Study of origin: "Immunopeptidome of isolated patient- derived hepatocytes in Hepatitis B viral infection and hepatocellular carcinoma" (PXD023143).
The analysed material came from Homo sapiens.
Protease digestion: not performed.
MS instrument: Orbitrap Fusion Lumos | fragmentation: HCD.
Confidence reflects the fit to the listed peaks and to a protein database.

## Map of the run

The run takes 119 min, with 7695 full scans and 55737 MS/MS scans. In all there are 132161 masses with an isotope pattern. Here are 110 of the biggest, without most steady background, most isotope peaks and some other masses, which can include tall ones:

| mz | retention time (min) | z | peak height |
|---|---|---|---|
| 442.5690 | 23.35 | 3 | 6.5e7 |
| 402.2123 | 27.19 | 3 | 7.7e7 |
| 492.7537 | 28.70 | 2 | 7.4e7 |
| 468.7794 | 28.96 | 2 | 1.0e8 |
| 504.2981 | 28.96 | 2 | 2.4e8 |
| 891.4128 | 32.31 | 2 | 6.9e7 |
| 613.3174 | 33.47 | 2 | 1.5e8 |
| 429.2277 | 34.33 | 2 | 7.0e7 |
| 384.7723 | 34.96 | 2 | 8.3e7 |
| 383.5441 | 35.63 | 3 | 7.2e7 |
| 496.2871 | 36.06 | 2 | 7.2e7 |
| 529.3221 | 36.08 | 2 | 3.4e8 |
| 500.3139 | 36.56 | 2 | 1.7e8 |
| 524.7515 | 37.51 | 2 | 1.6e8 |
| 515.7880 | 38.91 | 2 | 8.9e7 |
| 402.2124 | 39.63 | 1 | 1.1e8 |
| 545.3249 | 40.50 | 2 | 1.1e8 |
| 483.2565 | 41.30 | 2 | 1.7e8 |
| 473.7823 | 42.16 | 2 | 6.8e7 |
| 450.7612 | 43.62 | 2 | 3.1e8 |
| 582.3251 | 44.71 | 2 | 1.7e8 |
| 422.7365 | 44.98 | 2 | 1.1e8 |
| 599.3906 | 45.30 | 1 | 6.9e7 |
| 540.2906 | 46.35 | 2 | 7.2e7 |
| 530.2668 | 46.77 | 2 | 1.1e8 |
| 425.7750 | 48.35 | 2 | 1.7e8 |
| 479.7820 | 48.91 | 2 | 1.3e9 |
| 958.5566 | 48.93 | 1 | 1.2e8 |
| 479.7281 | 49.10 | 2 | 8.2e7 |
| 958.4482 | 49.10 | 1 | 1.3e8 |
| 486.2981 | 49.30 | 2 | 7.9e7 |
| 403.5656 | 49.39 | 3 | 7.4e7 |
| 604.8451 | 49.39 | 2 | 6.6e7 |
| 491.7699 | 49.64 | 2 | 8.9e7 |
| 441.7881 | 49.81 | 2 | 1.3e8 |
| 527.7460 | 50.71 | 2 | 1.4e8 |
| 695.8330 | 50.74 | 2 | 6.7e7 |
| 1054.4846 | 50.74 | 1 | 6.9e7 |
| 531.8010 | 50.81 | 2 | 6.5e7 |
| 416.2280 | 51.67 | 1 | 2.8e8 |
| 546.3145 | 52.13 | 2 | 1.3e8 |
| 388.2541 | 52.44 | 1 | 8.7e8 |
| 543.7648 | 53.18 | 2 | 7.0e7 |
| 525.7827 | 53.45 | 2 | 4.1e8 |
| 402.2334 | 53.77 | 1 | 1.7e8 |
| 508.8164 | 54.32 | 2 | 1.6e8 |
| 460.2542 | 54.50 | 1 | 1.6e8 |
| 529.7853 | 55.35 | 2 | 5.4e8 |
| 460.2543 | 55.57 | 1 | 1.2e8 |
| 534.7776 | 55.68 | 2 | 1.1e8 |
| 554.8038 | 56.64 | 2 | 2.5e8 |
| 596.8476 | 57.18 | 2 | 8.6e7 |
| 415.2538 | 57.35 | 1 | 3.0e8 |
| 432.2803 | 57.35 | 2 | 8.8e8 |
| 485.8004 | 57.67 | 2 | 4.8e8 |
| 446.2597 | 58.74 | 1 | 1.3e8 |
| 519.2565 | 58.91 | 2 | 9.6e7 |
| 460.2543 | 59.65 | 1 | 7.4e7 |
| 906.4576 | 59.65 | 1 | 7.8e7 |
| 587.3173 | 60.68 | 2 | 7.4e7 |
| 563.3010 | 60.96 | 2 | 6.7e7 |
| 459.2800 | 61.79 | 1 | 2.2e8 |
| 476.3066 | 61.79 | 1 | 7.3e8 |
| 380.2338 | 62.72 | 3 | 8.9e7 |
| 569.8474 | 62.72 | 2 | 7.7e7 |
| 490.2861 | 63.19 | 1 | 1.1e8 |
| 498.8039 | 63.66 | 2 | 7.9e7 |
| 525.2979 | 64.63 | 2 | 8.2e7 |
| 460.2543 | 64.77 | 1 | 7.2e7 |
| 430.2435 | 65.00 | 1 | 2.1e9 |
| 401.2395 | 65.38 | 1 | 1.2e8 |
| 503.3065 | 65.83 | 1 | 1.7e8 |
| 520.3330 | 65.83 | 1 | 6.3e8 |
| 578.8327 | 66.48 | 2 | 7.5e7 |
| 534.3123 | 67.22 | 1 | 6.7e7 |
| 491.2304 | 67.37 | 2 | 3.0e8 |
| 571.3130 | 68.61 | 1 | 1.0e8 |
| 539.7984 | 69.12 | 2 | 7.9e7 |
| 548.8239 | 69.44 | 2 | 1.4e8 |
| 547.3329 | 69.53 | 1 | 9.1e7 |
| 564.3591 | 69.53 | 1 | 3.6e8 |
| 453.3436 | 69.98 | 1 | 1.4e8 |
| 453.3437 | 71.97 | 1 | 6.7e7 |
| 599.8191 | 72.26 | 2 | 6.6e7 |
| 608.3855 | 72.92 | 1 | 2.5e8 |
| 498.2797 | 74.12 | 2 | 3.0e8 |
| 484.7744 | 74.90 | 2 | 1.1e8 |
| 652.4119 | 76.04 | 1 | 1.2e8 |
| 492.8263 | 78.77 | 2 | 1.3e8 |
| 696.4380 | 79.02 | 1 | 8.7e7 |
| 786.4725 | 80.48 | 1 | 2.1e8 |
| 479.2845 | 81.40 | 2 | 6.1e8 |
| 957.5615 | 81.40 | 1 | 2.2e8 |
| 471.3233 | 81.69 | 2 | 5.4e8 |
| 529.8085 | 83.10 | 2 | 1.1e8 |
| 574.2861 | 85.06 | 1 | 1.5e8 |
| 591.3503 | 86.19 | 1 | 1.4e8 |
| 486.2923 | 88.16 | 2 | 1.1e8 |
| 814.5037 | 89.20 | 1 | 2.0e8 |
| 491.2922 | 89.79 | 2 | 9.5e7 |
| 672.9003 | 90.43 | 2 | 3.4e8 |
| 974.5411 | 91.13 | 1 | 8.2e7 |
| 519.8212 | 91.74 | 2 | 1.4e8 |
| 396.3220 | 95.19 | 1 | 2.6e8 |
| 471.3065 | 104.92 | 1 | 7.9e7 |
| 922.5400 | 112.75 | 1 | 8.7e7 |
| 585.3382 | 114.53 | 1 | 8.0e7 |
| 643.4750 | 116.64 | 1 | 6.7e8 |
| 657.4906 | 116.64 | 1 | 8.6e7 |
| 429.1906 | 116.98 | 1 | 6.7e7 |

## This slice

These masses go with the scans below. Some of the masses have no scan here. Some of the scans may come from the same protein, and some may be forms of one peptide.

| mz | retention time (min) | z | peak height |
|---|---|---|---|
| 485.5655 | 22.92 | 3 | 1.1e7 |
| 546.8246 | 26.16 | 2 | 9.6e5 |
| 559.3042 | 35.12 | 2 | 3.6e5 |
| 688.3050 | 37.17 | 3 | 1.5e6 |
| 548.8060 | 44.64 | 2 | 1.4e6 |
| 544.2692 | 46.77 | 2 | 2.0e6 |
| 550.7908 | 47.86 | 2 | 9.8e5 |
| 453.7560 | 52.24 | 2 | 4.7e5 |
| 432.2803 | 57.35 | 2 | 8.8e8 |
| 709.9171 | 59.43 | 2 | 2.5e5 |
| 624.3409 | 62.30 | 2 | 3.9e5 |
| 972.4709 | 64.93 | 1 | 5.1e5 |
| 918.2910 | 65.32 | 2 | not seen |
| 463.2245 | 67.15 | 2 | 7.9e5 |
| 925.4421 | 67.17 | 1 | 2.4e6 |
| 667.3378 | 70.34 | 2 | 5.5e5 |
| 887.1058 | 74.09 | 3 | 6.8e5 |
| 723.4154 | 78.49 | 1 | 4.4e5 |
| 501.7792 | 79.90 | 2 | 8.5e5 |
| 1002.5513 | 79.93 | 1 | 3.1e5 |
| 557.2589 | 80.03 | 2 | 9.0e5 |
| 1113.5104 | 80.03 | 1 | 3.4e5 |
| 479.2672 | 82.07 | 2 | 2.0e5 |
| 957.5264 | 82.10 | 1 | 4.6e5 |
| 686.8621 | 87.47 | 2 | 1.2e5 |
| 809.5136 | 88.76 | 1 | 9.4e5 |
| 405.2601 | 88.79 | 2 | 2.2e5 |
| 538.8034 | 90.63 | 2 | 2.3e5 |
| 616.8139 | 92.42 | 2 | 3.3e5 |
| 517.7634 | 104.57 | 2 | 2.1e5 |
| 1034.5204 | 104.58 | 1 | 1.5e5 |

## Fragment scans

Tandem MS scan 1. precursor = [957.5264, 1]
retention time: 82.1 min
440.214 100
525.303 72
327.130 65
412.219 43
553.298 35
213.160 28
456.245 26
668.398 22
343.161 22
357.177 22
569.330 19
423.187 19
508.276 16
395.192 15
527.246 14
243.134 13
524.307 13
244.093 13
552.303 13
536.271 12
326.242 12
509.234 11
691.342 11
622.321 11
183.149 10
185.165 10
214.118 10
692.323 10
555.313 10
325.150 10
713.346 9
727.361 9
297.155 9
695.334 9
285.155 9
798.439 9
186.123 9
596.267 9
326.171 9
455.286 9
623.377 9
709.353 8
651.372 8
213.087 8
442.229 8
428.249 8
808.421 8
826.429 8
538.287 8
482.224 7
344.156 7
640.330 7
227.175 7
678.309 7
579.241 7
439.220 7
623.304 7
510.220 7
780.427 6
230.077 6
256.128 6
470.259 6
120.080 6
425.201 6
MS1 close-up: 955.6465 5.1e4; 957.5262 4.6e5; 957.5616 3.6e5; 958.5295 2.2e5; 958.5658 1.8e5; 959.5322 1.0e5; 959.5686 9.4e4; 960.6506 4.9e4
Candidate: LPDNISSVL [98%]
Peaks accounted for:
b(4)	440.214
a(5)	525.303
internal PDN	327.130
a(4)	412.219
b(5)	553.298
y(2)-H2O	213.160
internal DNI	343.161
b(4)-NH3	423.187
internal PDNIS	527.246
b(5)-NH3	536.271
b(6)-H2O	622.321
a(2)	183.149
b(7)	727.361
a(8)	798.439
b(3)	326.171
b(7)-H2O	709.353
b(8)-H2O	808.421
b(8)	826.429
b(6)	640.330
b(6)-NH3	623.304

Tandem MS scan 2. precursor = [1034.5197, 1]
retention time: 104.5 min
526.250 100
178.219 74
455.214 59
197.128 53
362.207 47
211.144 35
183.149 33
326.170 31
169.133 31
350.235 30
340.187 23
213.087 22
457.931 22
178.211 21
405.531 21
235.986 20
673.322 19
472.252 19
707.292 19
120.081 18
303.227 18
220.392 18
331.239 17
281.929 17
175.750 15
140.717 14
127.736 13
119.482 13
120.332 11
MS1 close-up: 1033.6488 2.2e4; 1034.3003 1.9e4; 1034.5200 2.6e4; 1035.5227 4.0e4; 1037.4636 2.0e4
Candidate: DPLEAFPVF [99%]
Peaks accounted for:
b(5)	526.250
b(4)	455.214
y(3)	362.207
b(3)	326.170
internal PLE	340.187
b(2)	213.087
b(6)	673.322
imm(F)	120.081

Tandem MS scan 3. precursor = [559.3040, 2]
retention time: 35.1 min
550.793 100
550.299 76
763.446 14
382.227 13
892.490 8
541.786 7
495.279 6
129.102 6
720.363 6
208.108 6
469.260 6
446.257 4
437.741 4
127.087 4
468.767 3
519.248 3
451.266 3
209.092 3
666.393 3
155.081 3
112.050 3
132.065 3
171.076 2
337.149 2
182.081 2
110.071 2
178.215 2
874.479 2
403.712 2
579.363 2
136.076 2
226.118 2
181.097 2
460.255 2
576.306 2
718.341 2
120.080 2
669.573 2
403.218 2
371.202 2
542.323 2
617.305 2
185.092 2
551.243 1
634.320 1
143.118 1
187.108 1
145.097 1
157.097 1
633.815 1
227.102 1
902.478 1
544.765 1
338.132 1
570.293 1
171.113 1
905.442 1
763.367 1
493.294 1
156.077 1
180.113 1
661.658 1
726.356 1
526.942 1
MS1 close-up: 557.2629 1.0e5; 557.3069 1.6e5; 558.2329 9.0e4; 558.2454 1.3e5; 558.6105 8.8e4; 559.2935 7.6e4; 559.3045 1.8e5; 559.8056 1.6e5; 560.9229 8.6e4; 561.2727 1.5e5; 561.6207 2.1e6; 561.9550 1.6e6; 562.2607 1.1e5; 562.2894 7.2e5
Candidate: QPEPSKRLY [99%]
Peaks accounted for:
parent-NH3++	550.793
parent-H2O++	550.299
y(6)	763.446
y(6)++	382.227
y(7)	892.490
y(8)++	495.279
b(2)-H2O	208.108
y(7)-H2O++	437.741
b(8)++	468.767
y(3)	451.266
b(2)-NH3	209.092
y(5)	666.393
b(3)-H2O	337.149
y(1)	182.081
y(7)-H2O	874.479
b(7)-NH3++	403.712
y(4)	579.363
imm(Y)	136.076
b(2)	226.118
b(8)-NH3++	460.255
b(7)-H2O++	403.218
internal PS	185.092
internal PS-CO	157.097
internal PE	227.102
b(3)-NH3	338.132

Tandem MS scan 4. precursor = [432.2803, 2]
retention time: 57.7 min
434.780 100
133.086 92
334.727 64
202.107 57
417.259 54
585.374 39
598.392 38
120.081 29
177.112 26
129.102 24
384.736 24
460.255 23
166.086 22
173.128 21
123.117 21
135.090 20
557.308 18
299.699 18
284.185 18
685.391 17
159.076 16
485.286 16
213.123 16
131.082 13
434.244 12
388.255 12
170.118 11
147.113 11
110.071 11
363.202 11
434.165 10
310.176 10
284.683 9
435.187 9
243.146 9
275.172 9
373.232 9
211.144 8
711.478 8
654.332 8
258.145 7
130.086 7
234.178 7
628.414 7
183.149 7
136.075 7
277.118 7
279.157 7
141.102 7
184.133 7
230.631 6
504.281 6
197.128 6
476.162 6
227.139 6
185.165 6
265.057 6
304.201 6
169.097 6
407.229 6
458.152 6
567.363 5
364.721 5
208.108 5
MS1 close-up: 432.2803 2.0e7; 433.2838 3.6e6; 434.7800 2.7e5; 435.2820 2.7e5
Candidate: unassigned

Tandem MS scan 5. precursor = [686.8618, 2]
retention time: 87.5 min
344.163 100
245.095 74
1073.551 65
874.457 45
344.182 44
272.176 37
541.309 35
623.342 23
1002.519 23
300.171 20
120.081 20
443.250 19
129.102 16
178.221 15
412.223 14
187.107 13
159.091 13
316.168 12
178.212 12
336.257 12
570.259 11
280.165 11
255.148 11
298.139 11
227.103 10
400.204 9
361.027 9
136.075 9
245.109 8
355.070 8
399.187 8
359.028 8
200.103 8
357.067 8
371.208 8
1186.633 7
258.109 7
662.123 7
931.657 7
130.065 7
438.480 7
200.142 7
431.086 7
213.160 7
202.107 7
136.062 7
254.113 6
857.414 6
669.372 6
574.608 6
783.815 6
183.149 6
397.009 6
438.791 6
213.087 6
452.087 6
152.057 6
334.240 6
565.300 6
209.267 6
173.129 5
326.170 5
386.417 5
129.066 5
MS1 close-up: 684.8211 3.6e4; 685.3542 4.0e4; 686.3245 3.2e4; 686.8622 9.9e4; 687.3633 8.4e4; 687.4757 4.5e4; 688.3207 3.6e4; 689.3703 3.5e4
Candidate: WLAQWFPRTPA [95%]
Peaks accounted for:
y(9)	1073.551
y(7)	874.457
a(2)	272.176
y(5)	541.309
y(8)	1002.519
b(2)	300.171
imm(F)	120.081
y(2)	187.107
imm(W)	159.091
b(3)	371.208

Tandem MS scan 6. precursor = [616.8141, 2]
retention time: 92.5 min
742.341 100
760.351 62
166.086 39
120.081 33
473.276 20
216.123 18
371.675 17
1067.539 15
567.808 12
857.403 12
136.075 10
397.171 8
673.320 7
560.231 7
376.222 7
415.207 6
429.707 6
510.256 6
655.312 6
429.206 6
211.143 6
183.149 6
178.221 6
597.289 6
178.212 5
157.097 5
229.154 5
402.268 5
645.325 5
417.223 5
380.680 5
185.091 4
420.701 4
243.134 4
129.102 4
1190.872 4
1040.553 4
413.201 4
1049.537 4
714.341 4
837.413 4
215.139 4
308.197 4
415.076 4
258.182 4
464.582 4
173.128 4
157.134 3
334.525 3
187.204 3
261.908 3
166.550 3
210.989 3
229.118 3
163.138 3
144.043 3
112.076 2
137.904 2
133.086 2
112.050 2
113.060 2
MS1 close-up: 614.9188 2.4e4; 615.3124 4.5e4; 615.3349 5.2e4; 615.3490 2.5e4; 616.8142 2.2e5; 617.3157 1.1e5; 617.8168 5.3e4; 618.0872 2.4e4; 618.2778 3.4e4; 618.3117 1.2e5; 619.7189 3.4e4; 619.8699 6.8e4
Candidate: YPSPDISPPIF [98%]
Peaks accounted for:
b(7)-H2O	742.341
b(7)	760.351
y(1)	166.086
imm(F)	120.081
y(4)	473.276
b(10)	1067.539
b(8)	857.403
imm(Y)	136.075
internal PSPD	397.171
b(6)	673.320
b(5)	560.231
y(3)	376.222
internal PSPDI	510.256
b(6)-H2O	655.312
internal PI	211.143
internal PI-CO	183.149
internal PSPDIS	597.289
internal PS-CO	157.097
a(6)	645.325
internal PS	185.091
internal SPDI	413.201
b(10)-H2O	1049.537
internal PPI	308.197
internal DI	229.118

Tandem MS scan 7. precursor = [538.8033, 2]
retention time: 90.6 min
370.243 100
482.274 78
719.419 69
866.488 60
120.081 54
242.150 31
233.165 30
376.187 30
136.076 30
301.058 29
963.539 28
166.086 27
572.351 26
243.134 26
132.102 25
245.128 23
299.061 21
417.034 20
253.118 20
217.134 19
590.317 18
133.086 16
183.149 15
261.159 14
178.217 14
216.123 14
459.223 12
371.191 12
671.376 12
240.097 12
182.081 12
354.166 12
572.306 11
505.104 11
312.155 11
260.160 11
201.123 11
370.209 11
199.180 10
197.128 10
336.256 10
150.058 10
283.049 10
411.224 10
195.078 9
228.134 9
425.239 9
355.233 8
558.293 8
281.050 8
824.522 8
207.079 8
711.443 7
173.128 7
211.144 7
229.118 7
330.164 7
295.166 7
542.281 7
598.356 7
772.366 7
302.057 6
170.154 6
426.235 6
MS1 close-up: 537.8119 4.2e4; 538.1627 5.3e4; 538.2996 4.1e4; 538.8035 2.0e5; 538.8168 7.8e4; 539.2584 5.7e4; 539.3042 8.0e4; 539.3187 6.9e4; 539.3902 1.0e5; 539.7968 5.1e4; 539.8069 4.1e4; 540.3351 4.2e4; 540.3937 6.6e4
Candidate: FLDLTVQQI [99%]
Peaks accounted for:
imm(F)	120.081
y(2)-H2O	242.150
a(2)	233.165
b(3)	376.187
y(2)-NH3	243.134
y(1)	132.102
b(5)	590.317
b(2)	261.159
y(3)-NH3	371.191
b(6)-H2O	671.376
b(5)-H2O	572.306
internal DLT-H2O	312.155
y(2)	260.160
y(3)-H2O	370.209
internal DLT	330.164

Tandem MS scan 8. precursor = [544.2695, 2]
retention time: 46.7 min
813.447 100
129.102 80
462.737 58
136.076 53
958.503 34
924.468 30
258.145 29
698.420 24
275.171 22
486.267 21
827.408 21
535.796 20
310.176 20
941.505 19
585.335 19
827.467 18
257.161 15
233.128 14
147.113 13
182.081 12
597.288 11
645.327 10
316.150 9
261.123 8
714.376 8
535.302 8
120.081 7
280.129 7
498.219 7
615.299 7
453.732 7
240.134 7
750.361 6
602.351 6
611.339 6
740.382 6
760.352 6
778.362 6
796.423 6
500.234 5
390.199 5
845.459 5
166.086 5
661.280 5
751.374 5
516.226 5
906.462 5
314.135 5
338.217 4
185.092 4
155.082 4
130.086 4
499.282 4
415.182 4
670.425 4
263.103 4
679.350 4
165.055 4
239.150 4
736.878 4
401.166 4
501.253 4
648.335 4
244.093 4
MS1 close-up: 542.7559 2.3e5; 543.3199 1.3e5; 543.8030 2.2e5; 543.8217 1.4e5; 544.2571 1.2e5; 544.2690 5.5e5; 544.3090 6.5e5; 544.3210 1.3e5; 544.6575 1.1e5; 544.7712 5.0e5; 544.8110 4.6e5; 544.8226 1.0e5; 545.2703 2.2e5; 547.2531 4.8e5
Candidate: YPSETTVKY [99%]
Peaks accounted for:
y(8)++	462.737
imm(Y)	136.076
y(8)	924.468
y(7)	827.408
y(2)	310.176
a(2)	233.128
y(1)	182.081
b(2)	261.123
internal PSETTV	615.299
b(8)++	453.732
y(5)	611.339
y(6)	740.382
b(7)-H2O	760.352
b(7)	778.362
b(6)-H2O	661.280
internal PSETT	516.226
b(8)	906.462
internal PSE	314.135
internal PSET	415.182

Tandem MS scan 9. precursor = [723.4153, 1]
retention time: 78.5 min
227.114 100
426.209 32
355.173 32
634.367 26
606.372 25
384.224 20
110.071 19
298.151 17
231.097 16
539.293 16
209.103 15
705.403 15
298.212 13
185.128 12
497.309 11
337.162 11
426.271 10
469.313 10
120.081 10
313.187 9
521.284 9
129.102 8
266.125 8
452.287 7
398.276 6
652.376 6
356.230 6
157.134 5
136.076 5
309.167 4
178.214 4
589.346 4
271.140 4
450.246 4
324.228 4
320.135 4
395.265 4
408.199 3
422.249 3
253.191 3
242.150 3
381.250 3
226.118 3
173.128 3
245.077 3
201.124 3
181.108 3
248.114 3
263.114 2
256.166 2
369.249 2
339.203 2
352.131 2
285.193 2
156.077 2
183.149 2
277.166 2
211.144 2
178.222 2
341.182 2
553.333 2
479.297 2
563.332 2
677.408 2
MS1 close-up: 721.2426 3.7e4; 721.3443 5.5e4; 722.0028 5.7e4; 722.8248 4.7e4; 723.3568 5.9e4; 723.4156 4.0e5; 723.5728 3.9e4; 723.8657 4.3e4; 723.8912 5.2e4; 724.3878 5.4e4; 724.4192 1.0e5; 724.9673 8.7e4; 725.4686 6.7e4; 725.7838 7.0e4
Candidate: ALLAGAHA [95%]
Peaks accounted for:
y(2)	227.114
y(5)	426.209
y(4)	355.173
b(7)	634.367
a(7)	606.372
imm(H)	110.071
y(3)	298.151
y(6)	539.293
y(2)-H2O	209.103
parent-H2O	705.403
b(3)	298.212
b(2)	185.128
b(6)	497.309
y(4)-H2O	337.162
b(5)	426.271
a(6)	469.313
internal LAGA	313.187
internal GAH	266.125
a(5)	398.276
y(7)	652.376
a(2)	157.134
internal LAG	242.150
b(4)	369.249
b(6)-H2O	479.297

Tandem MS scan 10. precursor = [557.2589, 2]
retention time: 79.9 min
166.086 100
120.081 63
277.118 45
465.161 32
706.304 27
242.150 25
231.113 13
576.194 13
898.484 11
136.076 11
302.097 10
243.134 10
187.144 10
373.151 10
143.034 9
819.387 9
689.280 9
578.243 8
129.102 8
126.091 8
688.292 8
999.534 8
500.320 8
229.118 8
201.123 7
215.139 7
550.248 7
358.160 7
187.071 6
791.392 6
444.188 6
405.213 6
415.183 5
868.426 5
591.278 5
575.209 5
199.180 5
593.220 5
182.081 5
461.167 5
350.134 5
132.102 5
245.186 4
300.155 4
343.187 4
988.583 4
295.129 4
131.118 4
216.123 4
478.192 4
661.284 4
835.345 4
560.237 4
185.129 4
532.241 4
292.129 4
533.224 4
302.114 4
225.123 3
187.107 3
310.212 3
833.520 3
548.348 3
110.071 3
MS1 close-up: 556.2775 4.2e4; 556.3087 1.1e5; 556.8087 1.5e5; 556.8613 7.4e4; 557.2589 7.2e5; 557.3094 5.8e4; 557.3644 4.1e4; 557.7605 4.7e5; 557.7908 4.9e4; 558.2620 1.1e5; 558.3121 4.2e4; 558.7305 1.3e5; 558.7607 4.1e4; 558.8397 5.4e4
Candidate: IQYGEDLEF [98%]
Peaks accounted for:
y(1)	166.086
imm(F)	120.081
y(2)-H2O	277.118
internal YGED	465.161
b(6)	706.304
b(2)	242.150
imm(Y)	136.076
internal GED	302.097
internal LE	243.134
b(7)	819.387
b(6)-NH3	689.280
b(6)-H2O	688.292
internal DL	229.118
internal DL-CO	201.123
internal LE-CO	215.139
internal EDL	358.160
internal GE	187.071
a(7)	791.392
b(3)	405.213
internal GEDL	415.183
b(5)	591.278
internal YGE	350.134
y(2)	295.129
internal QYGE	478.192
internal QY	292.129
b(2)-NH3	225.123

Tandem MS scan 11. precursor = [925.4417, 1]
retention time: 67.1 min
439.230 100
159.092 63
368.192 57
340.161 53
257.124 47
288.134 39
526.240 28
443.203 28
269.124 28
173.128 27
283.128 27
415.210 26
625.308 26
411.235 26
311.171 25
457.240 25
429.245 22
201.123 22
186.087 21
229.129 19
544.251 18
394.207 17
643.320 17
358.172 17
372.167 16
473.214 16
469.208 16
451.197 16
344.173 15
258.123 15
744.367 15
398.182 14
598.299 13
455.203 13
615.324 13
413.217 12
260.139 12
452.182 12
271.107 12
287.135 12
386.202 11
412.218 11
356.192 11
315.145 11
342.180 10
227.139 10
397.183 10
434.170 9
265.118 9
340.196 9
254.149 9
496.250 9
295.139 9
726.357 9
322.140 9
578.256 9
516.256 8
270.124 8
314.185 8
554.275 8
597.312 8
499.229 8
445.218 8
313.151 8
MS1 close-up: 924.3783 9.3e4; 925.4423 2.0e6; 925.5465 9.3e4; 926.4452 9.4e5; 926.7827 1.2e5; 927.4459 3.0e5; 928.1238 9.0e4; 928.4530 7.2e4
Candidate: TVAGGAWTY [95%]
Peaks accounted for:
b(6)-H2O	439.230
imm(W)	159.092
b(5)-H2O	368.192
internal AGGA	257.124
a(2)	173.128
y(2)	283.128
b(7)-H2O	625.308
b(4)-H2O	311.171
b(6)	457.240
a(6)	429.245
b(2)	201.123
internal AGG	186.087
b(7)	643.320
internal GGAW	372.167
y(3)	469.208
y(3)-H2O	451.197
b(8)	744.367
a(7)	615.324
b(5)	386.202
internal GAW	315.145
y(2)-H2O	265.118
b(8)-H2O	726.357

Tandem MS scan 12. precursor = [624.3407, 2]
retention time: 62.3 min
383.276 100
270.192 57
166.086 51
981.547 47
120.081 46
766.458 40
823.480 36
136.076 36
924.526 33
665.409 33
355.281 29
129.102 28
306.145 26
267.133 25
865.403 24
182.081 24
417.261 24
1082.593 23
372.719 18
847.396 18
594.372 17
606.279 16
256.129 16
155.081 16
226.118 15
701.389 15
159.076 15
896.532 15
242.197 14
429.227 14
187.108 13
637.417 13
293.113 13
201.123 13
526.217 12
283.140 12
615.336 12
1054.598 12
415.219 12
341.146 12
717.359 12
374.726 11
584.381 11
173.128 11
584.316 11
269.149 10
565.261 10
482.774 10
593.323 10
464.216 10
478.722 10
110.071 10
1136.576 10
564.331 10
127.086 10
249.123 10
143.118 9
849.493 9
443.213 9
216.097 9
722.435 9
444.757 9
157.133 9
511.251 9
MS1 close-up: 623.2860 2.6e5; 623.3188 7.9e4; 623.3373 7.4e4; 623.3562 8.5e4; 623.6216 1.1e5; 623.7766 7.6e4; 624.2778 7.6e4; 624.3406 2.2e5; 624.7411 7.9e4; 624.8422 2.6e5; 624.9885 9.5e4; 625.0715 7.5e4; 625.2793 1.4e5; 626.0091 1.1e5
Candidate: RLIPNATGTGTF [99%]
Peaks accounted for:
b(3)	383.276
b(2)	270.192
y(1)	166.086
b(10)	981.547
imm(F)	120.081
b(7)	766.458
b(8)	823.480
b(9)	924.526
b(6)	665.409
a(3)	355.281
y(3)-H2O	306.145
y(2)	267.133
y(9)	865.403
b(11)	1082.593
y(9)-H2O	847.396
b(5)	594.372
internal TG	159.076
a(9)	896.532
a(2)	242.197
a(6)	637.417
internal PNA	283.140
parent-H2O++	615.336
a(11)	1054.598
b(7)-H2O++	374.726
y(6)-H2O	565.261
y(5)-H2O	464.216
y(2)-H2O	249.123
internal GTG	216.097

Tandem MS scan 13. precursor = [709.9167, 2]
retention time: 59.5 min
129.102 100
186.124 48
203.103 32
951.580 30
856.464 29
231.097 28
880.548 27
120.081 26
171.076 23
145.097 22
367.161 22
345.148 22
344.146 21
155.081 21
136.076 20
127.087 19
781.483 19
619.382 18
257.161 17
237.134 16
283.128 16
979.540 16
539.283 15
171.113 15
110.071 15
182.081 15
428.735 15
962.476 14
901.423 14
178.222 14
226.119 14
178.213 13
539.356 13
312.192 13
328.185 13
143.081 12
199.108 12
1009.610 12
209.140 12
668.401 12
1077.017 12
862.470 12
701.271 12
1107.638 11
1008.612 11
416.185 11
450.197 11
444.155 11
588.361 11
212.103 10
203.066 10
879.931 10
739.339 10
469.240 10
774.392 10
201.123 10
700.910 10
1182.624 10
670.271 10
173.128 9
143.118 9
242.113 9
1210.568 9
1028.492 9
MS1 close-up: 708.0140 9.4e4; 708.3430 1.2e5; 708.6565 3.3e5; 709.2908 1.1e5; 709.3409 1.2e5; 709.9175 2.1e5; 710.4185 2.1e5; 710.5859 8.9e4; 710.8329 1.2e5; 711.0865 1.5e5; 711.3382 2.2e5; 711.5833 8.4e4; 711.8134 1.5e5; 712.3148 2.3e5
Candidate: TPIKVELVAGKTY [99%]
Peaks accounted for:
b(9)	951.580
b(8)	880.548
imm(Y)	136.076
b(7)	781.483
b(12)++	619.382
internal AGK	257.161
y(2)	283.128
y(9)	979.540
y(5)	539.283
a(2)	171.113
y(1)	182.081
b(5)	539.356
b(3)	312.192
b(2)	199.108
b(10) M+1	1009.610
b(6)	668.401
y(8)-H2O	862.470
y(10)	1107.638
b(10)	1008.612
parent-H2O++	700.910

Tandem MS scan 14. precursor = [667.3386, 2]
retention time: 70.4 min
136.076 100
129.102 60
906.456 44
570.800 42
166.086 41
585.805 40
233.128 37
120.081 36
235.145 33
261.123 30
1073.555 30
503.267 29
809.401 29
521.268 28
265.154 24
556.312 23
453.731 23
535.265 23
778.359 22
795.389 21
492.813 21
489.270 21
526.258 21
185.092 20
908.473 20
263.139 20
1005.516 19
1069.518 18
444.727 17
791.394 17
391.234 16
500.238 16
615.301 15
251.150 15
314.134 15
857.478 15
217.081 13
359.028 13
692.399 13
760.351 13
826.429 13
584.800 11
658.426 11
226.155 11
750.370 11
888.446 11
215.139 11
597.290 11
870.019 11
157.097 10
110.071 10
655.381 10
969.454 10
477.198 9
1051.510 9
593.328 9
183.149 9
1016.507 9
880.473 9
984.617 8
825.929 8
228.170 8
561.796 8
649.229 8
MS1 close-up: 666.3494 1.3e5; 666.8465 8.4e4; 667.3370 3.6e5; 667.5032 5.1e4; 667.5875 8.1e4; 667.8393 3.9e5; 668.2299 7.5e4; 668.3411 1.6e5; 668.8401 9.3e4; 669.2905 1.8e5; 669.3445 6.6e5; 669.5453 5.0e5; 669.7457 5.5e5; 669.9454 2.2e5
Relative to scan 8, this peptide measures about 246.14 Da heavier. The peaks in common include scan 8's b(2), b(7), b(8) and b(8)++. Moved by the same mass, divided by the ion's charge: that scan's y(2) to 556.312 (y(4) here), y(5) to 857.478 (y(7) here), y(7) to 1073.555 (y(9) here), y(8)++ to 585.805 (y(10)++ here).
Candidate: YPSETTVKYVF [99%]
Peaks accounted for:
imm(Y)	136.076
b(8)	906.456
y(1)	166.086
y(10)++	585.805
a(2)	233.128
imm(F)	120.081
internal YV-CO	235.145
b(2)	261.123
y(9)	1073.555
y(2)	265.154
y(4)	556.312
b(8)++	453.731
b(9)++	535.265
b(7)	778.359
b(9)-H2O++	526.258
internal PS	185.092
internal YV	263.139
b(9)	1069.518
b(8)-H2O++	444.727
internal VKY	391.234
internal PSETTV	615.301
internal PSE	314.134
y(7)	857.478
internal SE	217.081
b(7)-H2O	760.351
b(10)++	584.800
a(7)	750.370
b(8)-H2O	888.446
internal PS-CO	157.097
y(5)	655.381
b(4)	477.198
b(9)-H2O	1051.510
internal VK	228.170

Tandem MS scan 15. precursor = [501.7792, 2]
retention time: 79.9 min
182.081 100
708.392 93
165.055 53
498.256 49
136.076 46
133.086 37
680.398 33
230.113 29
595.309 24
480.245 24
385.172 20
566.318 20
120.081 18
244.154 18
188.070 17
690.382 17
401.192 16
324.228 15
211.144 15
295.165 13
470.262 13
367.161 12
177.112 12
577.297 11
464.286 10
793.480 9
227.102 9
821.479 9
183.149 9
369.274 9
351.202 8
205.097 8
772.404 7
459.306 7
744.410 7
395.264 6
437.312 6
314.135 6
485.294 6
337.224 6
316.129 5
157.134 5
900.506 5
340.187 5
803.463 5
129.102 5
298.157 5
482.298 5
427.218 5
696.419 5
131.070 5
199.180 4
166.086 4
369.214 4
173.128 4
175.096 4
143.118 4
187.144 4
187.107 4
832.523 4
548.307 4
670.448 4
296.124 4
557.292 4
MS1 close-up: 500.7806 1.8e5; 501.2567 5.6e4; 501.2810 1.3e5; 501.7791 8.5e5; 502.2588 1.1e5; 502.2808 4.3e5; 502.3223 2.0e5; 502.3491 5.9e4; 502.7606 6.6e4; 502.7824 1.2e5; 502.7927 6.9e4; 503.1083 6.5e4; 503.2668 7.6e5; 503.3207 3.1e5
Candidate: LPESAPLIY [95%]
Peaks accounted for:
y(1)	182.081
b(7)	708.392
b(5)	498.256
imm(Y)	136.076
a(7)	680.398
b(6)	595.309
b(5)-H2O	480.245
internal PESA	385.172
b(7)-H2O	690.382
internal PLI	324.228
b(2)	211.144
y(2)	295.165
a(5)	470.262
b(6)-H2O	577.297
a(8)	793.480
internal PE	227.102
b(8)	821.479
a(2)	183.149
internal APLI	395.264
internal PES	314.135
b(3)	340.187
b(8)-H2O	803.463
b(4)	427.218
internal SAPL	369.214
internal PES-H2O	296.124

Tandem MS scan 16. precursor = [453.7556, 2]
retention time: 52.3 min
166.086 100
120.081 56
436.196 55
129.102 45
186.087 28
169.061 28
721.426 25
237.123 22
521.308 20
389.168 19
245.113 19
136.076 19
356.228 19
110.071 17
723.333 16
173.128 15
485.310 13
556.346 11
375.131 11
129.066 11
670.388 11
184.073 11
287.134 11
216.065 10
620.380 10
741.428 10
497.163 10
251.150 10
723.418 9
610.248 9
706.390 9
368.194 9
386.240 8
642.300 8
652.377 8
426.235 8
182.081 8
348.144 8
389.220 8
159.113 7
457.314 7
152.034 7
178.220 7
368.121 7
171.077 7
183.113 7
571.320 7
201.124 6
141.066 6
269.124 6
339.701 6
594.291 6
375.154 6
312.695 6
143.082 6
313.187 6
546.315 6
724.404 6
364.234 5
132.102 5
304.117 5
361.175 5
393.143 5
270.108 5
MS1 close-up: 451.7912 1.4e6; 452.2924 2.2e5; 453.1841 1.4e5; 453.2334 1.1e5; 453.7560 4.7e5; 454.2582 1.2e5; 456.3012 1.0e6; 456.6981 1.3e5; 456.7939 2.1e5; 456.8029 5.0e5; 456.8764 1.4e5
Candidate: GQTVKGVAF [99%]
Peaks accounted for:
y(1)	166.086
imm(F)	120.081
b(2)	186.087
b(2)-NH3	169.061
y(7)	721.426
y(2)	237.123
y(5)	521.308
internal KGVA	356.228
internal TV-CO	173.128
b(7)	670.388
b(3)	287.134
y(6)	620.380
b(8)	741.428
b(8)-H2O	723.418
b(4)-H2O	368.194
internal TVKG	386.240
b(7)-H2O	652.377
internal TV-H2O	183.113
b(6)	571.320
internal TV	201.124
b(3)-H2O	269.124
b(8)-NH3	724.404
b(3)-NH3	270.108

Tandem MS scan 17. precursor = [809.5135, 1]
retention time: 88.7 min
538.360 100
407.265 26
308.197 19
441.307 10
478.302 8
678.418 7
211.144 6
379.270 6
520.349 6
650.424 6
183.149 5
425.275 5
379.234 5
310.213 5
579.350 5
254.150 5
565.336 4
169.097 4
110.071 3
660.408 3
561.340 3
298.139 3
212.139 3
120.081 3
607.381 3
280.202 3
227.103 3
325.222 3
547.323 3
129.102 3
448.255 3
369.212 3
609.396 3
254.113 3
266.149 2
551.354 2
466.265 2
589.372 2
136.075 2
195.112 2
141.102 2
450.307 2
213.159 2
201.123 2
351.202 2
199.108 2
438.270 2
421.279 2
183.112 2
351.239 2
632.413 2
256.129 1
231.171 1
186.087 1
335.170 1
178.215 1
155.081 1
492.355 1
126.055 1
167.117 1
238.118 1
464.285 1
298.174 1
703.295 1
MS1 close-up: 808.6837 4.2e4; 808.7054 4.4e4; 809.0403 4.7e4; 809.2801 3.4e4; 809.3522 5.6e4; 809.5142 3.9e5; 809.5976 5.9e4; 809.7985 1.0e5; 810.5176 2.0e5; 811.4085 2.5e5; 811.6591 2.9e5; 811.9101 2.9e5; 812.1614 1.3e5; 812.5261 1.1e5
Candidate: ISAPPLVL [95%]
Peaks accounted for:
y(5)	538.360
internal PPLV	407.265
internal PPL	308.197
y(4)	441.307
b(7)	678.418
internal PL	211.144
a(7)	650.424
internal PL-CO	183.149
internal APPL	379.234
internal PLV	310.213
b(6)	579.350
internal AP	169.097
b(7)-H2O	660.408
b(6)-H2O	561.340
b(5)-H2O	448.255
b(4)	369.212
y(6)	609.396
internal APP	266.149
a(6)	551.354
b(5)	466.265
internal PP	195.112
internal AP-CO	141.102
y(2)-H2O	213.159
b(2)	201.123
b(4)-H2O	351.202
a(5)	438.270
internal SAP	256.129
y(2)	231.171
internal PP-CO	167.117
internal SAP-H2O	238.118

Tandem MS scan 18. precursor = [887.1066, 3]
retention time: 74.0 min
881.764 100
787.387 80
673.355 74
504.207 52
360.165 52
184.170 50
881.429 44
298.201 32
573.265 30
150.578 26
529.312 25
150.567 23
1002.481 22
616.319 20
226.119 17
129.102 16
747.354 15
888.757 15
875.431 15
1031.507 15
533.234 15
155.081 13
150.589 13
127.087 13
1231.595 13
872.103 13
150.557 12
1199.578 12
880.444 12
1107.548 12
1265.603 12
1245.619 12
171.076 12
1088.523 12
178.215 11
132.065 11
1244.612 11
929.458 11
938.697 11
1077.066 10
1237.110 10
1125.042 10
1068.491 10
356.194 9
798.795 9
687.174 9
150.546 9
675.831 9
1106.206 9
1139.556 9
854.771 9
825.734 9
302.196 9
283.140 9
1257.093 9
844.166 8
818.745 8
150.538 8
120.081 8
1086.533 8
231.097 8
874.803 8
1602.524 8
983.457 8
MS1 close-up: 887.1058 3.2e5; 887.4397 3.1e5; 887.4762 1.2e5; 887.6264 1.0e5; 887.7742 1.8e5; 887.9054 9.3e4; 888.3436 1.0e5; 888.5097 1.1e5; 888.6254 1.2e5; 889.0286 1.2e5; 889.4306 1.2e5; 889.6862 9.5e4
Candidate: no confident match

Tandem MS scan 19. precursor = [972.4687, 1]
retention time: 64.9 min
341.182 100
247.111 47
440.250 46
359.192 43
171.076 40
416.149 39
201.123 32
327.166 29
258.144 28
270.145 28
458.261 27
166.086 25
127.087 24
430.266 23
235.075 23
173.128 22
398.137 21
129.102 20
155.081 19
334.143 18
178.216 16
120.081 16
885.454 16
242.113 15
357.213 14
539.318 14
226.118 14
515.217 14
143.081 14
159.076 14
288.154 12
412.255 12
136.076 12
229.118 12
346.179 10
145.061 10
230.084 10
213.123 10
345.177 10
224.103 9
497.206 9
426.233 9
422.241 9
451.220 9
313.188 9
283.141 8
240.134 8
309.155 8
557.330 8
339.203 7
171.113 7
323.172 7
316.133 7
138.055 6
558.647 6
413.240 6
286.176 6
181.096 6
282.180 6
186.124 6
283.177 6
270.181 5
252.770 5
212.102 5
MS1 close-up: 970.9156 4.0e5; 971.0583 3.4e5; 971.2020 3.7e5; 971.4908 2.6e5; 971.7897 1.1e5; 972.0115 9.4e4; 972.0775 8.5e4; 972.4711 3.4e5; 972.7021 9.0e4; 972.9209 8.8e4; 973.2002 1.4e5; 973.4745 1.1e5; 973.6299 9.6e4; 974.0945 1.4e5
Candidate: SISAVVM[+15.9949]SY [99%]
Peaks accounted for:
b(4)-H2O	341.182
b(5)-H2O	440.250
b(4)	359.192
y(3)	416.149
b(2)	201.123
internal SAV	258.144
b(5)	458.261
a(5)	430.266
a(2)	173.128
y(3)-H2O	398.137
internal VM[+15.9949]S	334.143
internal SAVV	357.213
b(6)-H2O	539.318
y(4)	515.217
b(3)	288.154
imm(Y)	136.076
internal VVM[+15.9949]	346.179
y(4)-H2O	497.206
y(4)-CH4SO	451.220
internal SAV-H2O	240.134
b(6)	557.330
internal VM[+15.9949]S-H2O	316.133
internal AVV	270.181

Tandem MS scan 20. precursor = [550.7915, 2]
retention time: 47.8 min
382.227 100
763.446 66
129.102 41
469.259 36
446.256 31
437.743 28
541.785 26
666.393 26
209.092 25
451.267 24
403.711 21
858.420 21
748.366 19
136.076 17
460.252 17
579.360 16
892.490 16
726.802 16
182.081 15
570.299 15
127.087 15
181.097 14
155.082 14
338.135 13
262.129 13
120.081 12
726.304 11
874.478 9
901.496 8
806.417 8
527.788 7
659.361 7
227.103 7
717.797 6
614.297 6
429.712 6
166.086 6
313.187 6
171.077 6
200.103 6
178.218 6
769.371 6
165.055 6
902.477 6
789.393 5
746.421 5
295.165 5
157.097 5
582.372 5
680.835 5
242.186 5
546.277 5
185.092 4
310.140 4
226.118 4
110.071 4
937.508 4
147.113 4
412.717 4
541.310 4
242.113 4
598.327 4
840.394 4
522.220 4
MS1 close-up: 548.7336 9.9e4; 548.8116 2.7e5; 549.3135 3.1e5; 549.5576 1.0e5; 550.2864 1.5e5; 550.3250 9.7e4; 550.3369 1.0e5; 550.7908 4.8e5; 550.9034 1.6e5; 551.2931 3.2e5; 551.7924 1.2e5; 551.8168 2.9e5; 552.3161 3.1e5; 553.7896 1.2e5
Compared with scan 3, the neutral mass is about 17.02 Da lighter. Shared peaks include that scan's y(1), y(3), y(4), y(5), y(6), y(6)++ and y(7). Moved by the same mass, divided by the ion's charge: scan 3's b(2) to 209.092, b(8)++ to 460.252.
Candidate: [-17.0265]-QPEPSKRLY [99%]
Peaks accounted for:
y(6)++	382.227
y(6)	763.446
y(7)-H2O++	437.743
parent-H2O++	541.785
y(5)	666.393
b(2)	209.092
y(3)	451.267
b(7)++	403.711
imm(Y)	136.076
b(8)++	460.252
y(4)	579.360
y(7)	892.490
y(1)	182.081
a(2)	181.097
b(3)	338.135
y(7)-H2O	874.478
b(8)-H2O	901.496
b(7)	806.417
internal PE	227.103
internal PSK	313.187
b(8)-NH3	902.477
b(7)-NH3	789.393
y(6)-NH3	746.421
y(2)	295.165
internal PS-CO	157.097
internal PSKRL	582.372
internal PS	185.092
a(3)	310.140
b(5)	522.220

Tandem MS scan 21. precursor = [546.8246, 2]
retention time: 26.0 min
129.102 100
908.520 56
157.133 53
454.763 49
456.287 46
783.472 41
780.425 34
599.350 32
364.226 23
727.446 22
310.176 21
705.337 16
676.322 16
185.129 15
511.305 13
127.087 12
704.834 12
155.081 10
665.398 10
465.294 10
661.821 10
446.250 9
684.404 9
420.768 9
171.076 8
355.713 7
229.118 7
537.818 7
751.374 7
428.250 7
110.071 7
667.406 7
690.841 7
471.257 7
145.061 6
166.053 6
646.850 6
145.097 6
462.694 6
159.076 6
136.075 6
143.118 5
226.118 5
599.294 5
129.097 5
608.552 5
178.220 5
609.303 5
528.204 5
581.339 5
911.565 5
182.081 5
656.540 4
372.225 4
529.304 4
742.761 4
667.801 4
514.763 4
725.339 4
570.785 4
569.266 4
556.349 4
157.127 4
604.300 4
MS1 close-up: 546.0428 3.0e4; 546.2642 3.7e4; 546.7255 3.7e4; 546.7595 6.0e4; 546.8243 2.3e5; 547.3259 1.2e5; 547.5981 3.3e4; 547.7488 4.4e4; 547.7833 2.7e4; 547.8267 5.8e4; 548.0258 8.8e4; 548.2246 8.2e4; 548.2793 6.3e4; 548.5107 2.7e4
Candidate: AIKDKQVKY [99%]
Peaks accounted for:
y(7)	908.520
a(2)	157.133
y(7)++	454.763
b(8)++	456.287
b(7)	783.472
y(6)	780.425
y(2)	310.176
b(2)	185.129
y(8)++	511.305
y(5)	665.398
y(7)-NH3++	446.250
b(6)	684.404
parent-H2O++	537.818
b(4)	428.250
internal DKQV	471.257
imm(Y)	136.075
b(8)	911.565
y(1)	182.081
internal KDK	372.225
b(5)	556.349

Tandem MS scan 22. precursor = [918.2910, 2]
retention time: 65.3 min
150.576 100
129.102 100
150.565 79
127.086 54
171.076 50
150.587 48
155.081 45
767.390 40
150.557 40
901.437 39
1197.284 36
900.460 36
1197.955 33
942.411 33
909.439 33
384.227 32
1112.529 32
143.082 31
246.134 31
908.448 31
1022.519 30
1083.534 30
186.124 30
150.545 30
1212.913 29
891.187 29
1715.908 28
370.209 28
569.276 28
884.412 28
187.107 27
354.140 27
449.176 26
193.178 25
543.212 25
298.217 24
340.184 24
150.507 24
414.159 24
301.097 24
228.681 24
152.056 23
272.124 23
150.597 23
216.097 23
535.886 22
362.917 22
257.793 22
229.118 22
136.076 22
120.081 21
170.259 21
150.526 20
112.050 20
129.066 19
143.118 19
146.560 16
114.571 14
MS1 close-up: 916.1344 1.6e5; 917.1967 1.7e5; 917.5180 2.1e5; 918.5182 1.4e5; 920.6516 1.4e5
Candidate: unknown

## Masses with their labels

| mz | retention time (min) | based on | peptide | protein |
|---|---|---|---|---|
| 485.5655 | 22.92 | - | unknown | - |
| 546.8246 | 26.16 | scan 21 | AIKDKQVKY | MORF4L1 |
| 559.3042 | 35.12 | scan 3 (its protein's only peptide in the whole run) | QPEPSKRLY | CFD (rests on one peptide) |
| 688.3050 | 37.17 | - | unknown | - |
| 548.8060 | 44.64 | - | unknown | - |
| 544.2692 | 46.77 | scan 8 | YPSETTVKY | LAMC1 |
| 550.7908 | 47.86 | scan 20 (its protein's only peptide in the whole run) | [-17.0265]-QPEPSKRLY | CFD (rests on one peptide) |
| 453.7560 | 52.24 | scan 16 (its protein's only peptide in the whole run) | GQTVKGVAF | MPDU1 (rests on one peptide) |
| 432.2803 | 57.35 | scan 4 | unknown | - |
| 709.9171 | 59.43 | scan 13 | TPIKVELVAGKTY | CISD3 |
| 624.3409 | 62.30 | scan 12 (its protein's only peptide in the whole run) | RLIPNATGTGTF | PKN1 (rests on one peptide) |
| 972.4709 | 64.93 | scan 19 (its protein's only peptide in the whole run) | SISAVVM[+15.9949]SY | WDR83OS (rests on one peptide) |
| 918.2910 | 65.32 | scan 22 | unknown | - |
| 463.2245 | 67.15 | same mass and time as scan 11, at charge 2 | TVAGGAWTY | RPL37A |
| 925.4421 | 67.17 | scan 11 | TVAGGAWTY | RPL37A |
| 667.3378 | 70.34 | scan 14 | YPSETTVKYVF | LAMC1 |
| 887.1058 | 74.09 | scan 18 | unknown | - |
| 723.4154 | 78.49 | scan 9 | ALLAGAHA | PLTP |
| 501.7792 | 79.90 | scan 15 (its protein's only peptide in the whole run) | LPESAPLIY | NT5DC1 (rests on one peptide) |
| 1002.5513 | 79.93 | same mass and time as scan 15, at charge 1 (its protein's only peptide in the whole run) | LPESAPLIY | NT5DC1 (rests on one peptide) |
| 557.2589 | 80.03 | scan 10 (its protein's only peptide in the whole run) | IQYGEDLEF | GPN3 (rests on one peptide) |
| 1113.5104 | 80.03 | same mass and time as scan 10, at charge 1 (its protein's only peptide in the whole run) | IQYGEDLEF | GPN3 (rests on one peptide) |
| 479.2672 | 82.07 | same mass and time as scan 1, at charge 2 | LPDNISSVL | UGP2 |
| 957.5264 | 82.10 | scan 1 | LPDNISSVL | UGP2 |
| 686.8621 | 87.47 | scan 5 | WLAQWFPRTPA | CISD3 |
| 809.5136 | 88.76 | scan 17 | ISAPPLVL | ELK3 |
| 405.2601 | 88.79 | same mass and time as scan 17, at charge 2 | ISAPPLVL | ELK3 |
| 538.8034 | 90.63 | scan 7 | FLDLTVQQI | UGP2 |
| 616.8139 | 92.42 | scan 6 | YPSPDISPPIF | SLA |
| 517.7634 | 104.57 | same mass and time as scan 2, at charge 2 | DPLEAFPVF | NAA40 |
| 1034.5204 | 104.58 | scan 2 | DPLEAFPVF | NAA40 |

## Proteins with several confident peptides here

- Scans 1 and 7: 2 peptides of UTP--glucose-1-phosphate uridylyltransferase (UGP2, Q16851). These scans cover residues 97-105 and 138-146 of its 508 residues.
- Scans 5 and 13: 2 peptides of CDGSH iron-sulfur domain-containing protein 3, mitochondrial (CISD3, P0C7P0). These scans cover residues 27-37 and 45-57 of its 127 residues.
- Scans 8 and 14: 2 peptides of Laminin subunit gamma-1 (LAMC1, P11047). These scans cover residues 615-625 of its 1609 residues.